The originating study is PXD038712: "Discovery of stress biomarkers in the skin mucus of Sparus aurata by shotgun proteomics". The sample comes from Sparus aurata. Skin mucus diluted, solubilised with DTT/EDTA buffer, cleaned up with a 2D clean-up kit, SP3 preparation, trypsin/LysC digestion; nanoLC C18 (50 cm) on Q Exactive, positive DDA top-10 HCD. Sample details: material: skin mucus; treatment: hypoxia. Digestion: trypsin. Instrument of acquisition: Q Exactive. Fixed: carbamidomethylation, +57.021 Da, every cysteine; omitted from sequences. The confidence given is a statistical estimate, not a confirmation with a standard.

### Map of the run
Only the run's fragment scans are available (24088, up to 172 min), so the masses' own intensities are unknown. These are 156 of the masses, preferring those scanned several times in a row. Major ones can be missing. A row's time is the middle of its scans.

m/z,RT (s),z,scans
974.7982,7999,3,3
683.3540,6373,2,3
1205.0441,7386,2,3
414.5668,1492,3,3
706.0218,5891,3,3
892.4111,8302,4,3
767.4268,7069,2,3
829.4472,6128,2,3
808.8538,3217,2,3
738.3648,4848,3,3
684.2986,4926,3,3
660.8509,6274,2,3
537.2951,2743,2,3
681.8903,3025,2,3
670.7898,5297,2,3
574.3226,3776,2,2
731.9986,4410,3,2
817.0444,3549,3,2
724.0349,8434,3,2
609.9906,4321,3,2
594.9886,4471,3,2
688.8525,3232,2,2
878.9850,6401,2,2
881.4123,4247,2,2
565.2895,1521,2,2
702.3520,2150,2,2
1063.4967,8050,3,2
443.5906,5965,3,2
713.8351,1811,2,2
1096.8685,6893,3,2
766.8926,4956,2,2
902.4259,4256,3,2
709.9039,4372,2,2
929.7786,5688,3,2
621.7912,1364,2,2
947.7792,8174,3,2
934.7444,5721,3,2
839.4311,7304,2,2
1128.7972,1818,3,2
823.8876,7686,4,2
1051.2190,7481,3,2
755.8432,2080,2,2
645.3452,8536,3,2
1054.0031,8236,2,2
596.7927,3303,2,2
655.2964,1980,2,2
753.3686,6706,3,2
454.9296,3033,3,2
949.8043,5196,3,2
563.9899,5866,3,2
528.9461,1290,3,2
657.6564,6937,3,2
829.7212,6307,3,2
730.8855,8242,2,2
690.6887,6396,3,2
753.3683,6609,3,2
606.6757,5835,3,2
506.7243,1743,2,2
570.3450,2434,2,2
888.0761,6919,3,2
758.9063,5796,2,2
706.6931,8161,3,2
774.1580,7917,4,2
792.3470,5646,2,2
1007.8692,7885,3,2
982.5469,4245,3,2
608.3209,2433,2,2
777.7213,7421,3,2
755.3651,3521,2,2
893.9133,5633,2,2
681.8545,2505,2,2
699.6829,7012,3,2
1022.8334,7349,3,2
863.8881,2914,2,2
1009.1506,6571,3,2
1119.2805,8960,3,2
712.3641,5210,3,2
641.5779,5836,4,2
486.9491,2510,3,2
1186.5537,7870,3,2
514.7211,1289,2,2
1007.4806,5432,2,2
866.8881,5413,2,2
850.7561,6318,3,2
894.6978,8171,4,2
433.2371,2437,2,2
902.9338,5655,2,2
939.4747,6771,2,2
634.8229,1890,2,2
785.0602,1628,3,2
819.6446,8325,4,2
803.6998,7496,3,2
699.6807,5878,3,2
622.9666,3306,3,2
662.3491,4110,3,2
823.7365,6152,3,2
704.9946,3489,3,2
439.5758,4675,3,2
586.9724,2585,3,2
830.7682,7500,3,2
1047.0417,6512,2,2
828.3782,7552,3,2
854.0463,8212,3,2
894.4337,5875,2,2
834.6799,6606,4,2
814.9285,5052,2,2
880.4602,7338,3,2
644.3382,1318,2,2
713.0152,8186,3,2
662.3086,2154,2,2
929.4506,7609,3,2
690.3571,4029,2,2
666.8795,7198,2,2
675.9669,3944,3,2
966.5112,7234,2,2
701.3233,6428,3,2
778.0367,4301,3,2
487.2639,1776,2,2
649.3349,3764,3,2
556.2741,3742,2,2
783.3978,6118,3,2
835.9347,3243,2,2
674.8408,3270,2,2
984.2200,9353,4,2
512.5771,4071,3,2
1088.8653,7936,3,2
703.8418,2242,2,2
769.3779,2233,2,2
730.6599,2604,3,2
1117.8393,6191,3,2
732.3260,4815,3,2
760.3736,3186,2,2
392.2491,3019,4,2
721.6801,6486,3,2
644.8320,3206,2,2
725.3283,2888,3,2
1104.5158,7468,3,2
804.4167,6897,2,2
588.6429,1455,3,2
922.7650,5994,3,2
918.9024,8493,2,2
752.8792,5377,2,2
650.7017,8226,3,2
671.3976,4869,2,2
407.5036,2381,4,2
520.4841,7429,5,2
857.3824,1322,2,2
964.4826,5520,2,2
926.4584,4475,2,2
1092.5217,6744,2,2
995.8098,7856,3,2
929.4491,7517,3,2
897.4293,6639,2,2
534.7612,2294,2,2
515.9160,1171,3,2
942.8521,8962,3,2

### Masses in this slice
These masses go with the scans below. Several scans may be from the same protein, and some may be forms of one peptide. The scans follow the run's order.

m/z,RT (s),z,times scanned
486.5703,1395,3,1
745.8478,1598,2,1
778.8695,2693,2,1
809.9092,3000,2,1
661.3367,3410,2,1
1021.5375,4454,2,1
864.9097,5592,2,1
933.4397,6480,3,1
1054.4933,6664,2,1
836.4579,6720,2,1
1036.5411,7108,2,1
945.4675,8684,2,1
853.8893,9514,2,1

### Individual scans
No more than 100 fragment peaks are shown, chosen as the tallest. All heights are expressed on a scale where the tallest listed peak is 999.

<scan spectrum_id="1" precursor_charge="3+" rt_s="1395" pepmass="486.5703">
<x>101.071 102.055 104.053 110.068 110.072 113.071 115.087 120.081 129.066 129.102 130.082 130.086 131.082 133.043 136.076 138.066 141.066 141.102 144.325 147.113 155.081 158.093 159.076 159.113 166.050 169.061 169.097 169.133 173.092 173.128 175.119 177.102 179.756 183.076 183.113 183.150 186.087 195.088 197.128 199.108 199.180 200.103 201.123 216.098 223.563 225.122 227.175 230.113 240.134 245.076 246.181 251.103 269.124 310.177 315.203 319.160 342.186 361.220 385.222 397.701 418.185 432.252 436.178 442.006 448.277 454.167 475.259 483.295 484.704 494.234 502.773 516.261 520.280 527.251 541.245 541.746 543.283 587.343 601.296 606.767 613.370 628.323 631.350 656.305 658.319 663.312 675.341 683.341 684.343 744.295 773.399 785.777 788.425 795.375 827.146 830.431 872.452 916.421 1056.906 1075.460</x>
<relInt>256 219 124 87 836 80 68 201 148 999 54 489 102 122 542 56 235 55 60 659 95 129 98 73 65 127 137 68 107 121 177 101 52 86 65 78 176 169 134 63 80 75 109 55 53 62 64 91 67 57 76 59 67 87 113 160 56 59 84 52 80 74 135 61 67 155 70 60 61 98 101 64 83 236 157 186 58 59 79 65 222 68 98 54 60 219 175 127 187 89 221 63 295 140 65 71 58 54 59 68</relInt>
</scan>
Proposed peptide: HGGSDTRCPLMVK
Probability: 0.99
Protein: Transthyretin (Q9PTT3)
Labelled peaks:
147.11: y1
246.18: y2
502.77: y8²⁺
195.09: b2
454.17: b5
436.18: b8²⁺
484.70: b9²⁺
541.25: b10²⁺
606.77: b11²⁺
656.31: b12²⁺
129.10: y1-H2O
130.09: y1-NH3
342.19: internal-PLM
418.19: internal-TRC
104.05: imm M
110.07: imm H
133.04: imm C(cam)
541.75: b10²⁺ 13C

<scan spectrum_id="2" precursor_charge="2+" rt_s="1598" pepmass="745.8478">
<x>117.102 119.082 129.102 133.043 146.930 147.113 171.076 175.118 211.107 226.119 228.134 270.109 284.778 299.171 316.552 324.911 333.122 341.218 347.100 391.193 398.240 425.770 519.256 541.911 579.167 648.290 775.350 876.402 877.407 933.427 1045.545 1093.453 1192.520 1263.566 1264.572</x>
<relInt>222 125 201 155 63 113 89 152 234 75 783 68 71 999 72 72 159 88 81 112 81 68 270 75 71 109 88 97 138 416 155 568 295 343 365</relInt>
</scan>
Proposed peptide: VQAVCGEVEQSER
Probability: 0.99
Protein: Abraxas 2, BRISC complex subunit (ABRAXAS2, A0A671TRD2)
Labelled peaks:
175.12: y1
391.19: y3
519.26: y4
648.29: y5
876.40: y7
933.43: y8
1093.45: y9
1192.52: y10
1263.57: y11
228.13: b2
299.17: b3
398.24: b4
211.11: b2-NH3
347.10: internal-CGE
133.04: imm C(cam)
1264.57: y11 13C

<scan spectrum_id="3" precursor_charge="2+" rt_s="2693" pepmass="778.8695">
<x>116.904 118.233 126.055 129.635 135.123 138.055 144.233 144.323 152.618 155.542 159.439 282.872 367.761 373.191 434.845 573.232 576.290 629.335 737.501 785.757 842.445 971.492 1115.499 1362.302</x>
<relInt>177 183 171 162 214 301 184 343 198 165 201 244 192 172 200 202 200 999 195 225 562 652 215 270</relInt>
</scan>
Proposed peptide: GGEGDGLEGGVPGGGVSR
Probability: 0.60
Protein: Proline rich coiled-coil 2C (PRRC2C, A0A671UYW5), if the peptide is right
Labelled peaks:
629.34: y7
842.45: y10
971.49: y11

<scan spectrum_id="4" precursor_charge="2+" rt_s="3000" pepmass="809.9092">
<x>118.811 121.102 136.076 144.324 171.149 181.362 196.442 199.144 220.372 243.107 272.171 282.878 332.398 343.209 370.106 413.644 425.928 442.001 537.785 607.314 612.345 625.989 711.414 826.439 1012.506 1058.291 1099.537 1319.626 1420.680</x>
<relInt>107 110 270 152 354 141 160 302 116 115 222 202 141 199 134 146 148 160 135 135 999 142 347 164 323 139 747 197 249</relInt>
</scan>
Proposed peptide: VVTGYSGEDVPTAAPR
Probability: 0.99
Protein: Neural cell adhesion molecule L1-like protein (LOC115585484, A0A671VY04)
Labelled peaks:
272.17: y2
343.21: y3
612.35: y6
711.41: y7
826.44: y8
1012.51: y10
1099.54: y11
1319.63: y13
1420.68: y14
199.14: b2
607.31: b6
171.15: a2
136.08: imm Y

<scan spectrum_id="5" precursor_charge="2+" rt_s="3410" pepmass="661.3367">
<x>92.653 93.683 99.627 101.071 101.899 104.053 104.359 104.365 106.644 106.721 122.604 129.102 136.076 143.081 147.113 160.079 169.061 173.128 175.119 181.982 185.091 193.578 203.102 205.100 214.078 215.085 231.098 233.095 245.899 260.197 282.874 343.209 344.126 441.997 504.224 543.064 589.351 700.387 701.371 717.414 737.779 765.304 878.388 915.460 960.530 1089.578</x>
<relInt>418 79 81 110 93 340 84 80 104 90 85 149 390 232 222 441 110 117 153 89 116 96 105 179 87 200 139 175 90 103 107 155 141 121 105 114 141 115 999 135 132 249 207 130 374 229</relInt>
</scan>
Proposed peptide: MTEGSVQLESLK
Probability: 0.99
Protein: Putative protein-lysine deacylase ABHD14B (ABHD14B, A0A671W9Q2)
Labelled peaks:
147.11: y1
260.20: y2
589.35: y5
717.41: y6
960.53: y9
1089.58: y10
233.10: b2
129.10: y1-H2O
700.39: y6-NH3
215.09: b2-H2O
344.13: b3-H2O
205.10: a2
101.07: imm Q
104.05: imm M

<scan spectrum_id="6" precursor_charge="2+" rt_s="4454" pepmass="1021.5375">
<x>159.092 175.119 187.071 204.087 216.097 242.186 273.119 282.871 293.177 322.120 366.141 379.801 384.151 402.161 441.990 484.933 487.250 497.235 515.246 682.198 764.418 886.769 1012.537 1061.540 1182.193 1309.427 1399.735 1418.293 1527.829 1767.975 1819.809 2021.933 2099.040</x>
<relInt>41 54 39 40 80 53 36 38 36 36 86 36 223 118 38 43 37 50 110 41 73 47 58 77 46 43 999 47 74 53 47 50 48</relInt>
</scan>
Proposed peptide: EGSQLKPQIQSVQMAIER
Probability: 0.90
Protein: NHP2-like protein 1 (SNU13, A0A671TVU0)
Labelled peaks:
175.12: y1
1061.54: y9
1399.74: y12
1527.83: y13
764.42: y13²⁺
187.07: b2
402.16: b4
515.25: b5
384.15: b4-H2O
497.24: b5-H2O
487.25: a5
1012.54: p-H2O²⁺
216.10: internal-SQ
242.19: internal-LK
273.12: internal-GSQ

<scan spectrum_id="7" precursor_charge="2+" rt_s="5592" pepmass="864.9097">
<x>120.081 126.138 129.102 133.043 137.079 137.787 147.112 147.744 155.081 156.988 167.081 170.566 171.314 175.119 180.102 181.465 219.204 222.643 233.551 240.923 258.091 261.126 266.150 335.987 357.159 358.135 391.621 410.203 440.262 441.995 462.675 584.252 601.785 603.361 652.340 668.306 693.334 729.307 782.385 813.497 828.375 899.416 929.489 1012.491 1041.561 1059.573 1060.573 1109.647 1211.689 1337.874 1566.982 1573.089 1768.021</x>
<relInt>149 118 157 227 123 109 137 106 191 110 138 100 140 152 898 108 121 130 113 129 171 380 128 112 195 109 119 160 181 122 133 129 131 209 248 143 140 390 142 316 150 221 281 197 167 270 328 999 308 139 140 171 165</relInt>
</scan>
Proposed peptide: none found

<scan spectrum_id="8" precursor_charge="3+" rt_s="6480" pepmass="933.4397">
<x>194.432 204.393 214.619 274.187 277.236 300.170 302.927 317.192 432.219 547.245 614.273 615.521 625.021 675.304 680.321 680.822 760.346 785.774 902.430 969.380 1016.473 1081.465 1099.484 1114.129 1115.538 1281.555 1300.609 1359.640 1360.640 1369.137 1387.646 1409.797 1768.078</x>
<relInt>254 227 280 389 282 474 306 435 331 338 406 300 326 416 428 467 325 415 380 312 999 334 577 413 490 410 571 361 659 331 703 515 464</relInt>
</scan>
Proposed peptide: QHNTFENDIQALSGQVNQVQDDAAR
Probability: 0.90
Protein: Spectrin beta chain (SPTBN2, A0A671YL46)
Labelled peaks:
317.19: y3
432.22: y4
547.25: y5
675.30: y6
902.43: y8
1016.47: y9
1115.54: y10
1300.61: y12
1387.65: y13
1099.48: b9
614.27: b10²⁺
300.17: y3-NH3
1081.47: b9-H2O
1281.56: b11-NH3

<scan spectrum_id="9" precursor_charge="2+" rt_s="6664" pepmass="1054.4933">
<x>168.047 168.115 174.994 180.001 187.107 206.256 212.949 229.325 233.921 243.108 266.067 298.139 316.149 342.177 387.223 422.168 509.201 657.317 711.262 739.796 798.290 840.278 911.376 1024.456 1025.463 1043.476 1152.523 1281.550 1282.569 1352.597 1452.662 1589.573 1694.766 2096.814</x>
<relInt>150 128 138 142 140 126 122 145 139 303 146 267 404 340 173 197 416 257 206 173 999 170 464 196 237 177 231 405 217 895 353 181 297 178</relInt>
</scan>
Proposed peptide: VTDVNQVAEQLLSSDSCDK
Probability: 0.99
Protein: Spectrin beta chain (SPTBN2, A0A671YL46)
Labelled peaks:
422.17: y3
509.20: y4
711.26: y6
798.29: y7
911.38: y8
1024.46: y9
1152.52: y10
1281.55: y11
1352.60: y12
316.15: b3
657.32: b6
298.14: b3-H2O
243.11: internal-NQ
342.18: internal-VNQ
1025.46: y9 13C

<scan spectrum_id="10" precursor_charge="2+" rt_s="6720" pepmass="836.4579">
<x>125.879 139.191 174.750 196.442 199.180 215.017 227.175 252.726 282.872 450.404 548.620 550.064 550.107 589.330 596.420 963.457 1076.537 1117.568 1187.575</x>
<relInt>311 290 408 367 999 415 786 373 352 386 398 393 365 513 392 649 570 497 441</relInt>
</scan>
Proposed peptide: LLLQQLNEMTQAAAK
Probability: 0.90
Protein: Si:dkey-85k7.12 (A0A671UPQ6)
Labelled peaks:
589.33: y6
963.46: y9
1076.54: y10
227.18: b2
1187.58: y11-NH3
199.18: a2

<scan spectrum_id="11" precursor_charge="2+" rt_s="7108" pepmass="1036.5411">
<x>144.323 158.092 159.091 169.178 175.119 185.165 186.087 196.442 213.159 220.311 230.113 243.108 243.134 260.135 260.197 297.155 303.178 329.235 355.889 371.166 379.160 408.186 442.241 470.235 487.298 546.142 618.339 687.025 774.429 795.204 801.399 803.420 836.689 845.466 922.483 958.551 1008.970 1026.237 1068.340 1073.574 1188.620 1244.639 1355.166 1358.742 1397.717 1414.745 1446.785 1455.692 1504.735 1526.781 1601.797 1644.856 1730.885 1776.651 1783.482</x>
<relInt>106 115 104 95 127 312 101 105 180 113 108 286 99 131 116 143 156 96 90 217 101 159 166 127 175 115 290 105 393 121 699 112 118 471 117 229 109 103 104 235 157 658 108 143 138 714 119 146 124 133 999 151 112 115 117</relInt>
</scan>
Proposed peptide: VIESTQGLGNDLAGVMALQR
Probability: 0.99
Protein: Spectrin beta chain (SPTBN2, A0A671YL46)
Labelled peaks:
175.12: y1
303.18: y2
487.30: y4
618.34: y5
774.43: y7
845.47: y8
958.55: y9
1073.57: y10
1244.64: y12
1414.75: y14
1730.89: y17
213.16: b2
158.09: y1-NH3
1397.72: y14-NH3
185.17: a2

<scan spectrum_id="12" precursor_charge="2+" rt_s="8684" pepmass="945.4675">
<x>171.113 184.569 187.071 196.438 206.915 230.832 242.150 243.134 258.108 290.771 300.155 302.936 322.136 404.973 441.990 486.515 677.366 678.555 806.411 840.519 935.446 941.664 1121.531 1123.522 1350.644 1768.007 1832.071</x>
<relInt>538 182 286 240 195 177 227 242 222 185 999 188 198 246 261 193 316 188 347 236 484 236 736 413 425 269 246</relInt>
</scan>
Proposed peptide: LGEIQEVWEELNATMK
Probability: 0.90
Protein: Spectrin beta chain (SPTBN2, A0A671YL46)
Labelled peaks:
677.37: y6
806.41: y7
935.45: y8
1121.53: y9
171.11: b2
300.16: b3
187.07: internal-GE
242.15: internal-IQ
243.13: internal-EI
258.11: internal-QE

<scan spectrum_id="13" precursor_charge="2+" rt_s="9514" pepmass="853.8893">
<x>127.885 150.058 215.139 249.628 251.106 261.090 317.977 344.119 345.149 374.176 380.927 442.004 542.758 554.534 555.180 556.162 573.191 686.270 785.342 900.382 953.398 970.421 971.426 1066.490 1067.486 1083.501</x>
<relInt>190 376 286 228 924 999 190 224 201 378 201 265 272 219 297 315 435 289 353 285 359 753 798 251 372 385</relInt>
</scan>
Proposed peptide: N[Deamidated]NNNDIVNAIMELTM
Probability: 0.45
Next best: NN[Deamidated]NNDIVNAIMELTM, probability 0.25; NNN[Deamidated]NDIVNAIMELTM, probability 0.25
Protein: Nascent polypeptide associated complex subunit alpha (ptges3b, A0A671VWV0)
Labelled peaks (top candidate):
150.06: y1
251.11: y2
344.12: b3
573.19: b5
686.27: b6
785.34: b7
970.42: b9
1083.50: b10
555.18: b5-H2O
556.16: b5-NH3
953.40: b9-NH3
215.14: internal-LT
261.09: internal-ME
374.18: internal-IME
971.43: b9 13C

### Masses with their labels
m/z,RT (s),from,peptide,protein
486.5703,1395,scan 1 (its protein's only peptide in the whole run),HGGSDTRCPLMVK,Transthyretin (Q9PTT3) (rests on one peptide)
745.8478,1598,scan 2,VQAVCGEVEQSER,ABRAXAS2
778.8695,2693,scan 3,GGEGDGLEGGVPGGGVSR (uncertain),"PRRC2C, if the peptide is right"
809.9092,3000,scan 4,VVTGYSGEDVPTAAPR,Neural cell adhesion molecule L1-like protein (A0A671VY04)
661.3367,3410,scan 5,MTEGSVQLESLK,ABHD14B
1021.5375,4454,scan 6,EGSQLKPQIQSVQMAIER,SNU13
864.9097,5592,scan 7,unknown,-
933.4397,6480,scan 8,QHNTFENDIQALSGQVNQVQDDAAR,SPTBN2
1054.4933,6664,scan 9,VTDVNQVAEQLLSSDSCDK,SPTBN2
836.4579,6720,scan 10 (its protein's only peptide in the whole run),LLLQQLNEMTQAAAK,Si:dkey-85k7.12 (A0A671UPQ6) (rests on one peptide)
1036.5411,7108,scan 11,VIESTQGLGNDLAGVMALQR,SPTBN2
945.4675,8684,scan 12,LGEIQEVWEELNATMK,SPTBN2
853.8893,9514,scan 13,N[Deamidated]NNNDIVNAIMELTM (site uncertain),ptges3b

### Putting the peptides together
- Scans 8, 9, 11 and 12: 4 peptides of Spectrin beta chain (SPTBN2, A0A671YL46). These scans cover residues 908-926, 980-999, 1040-1055 and 1847-1871 of its 2377 residues.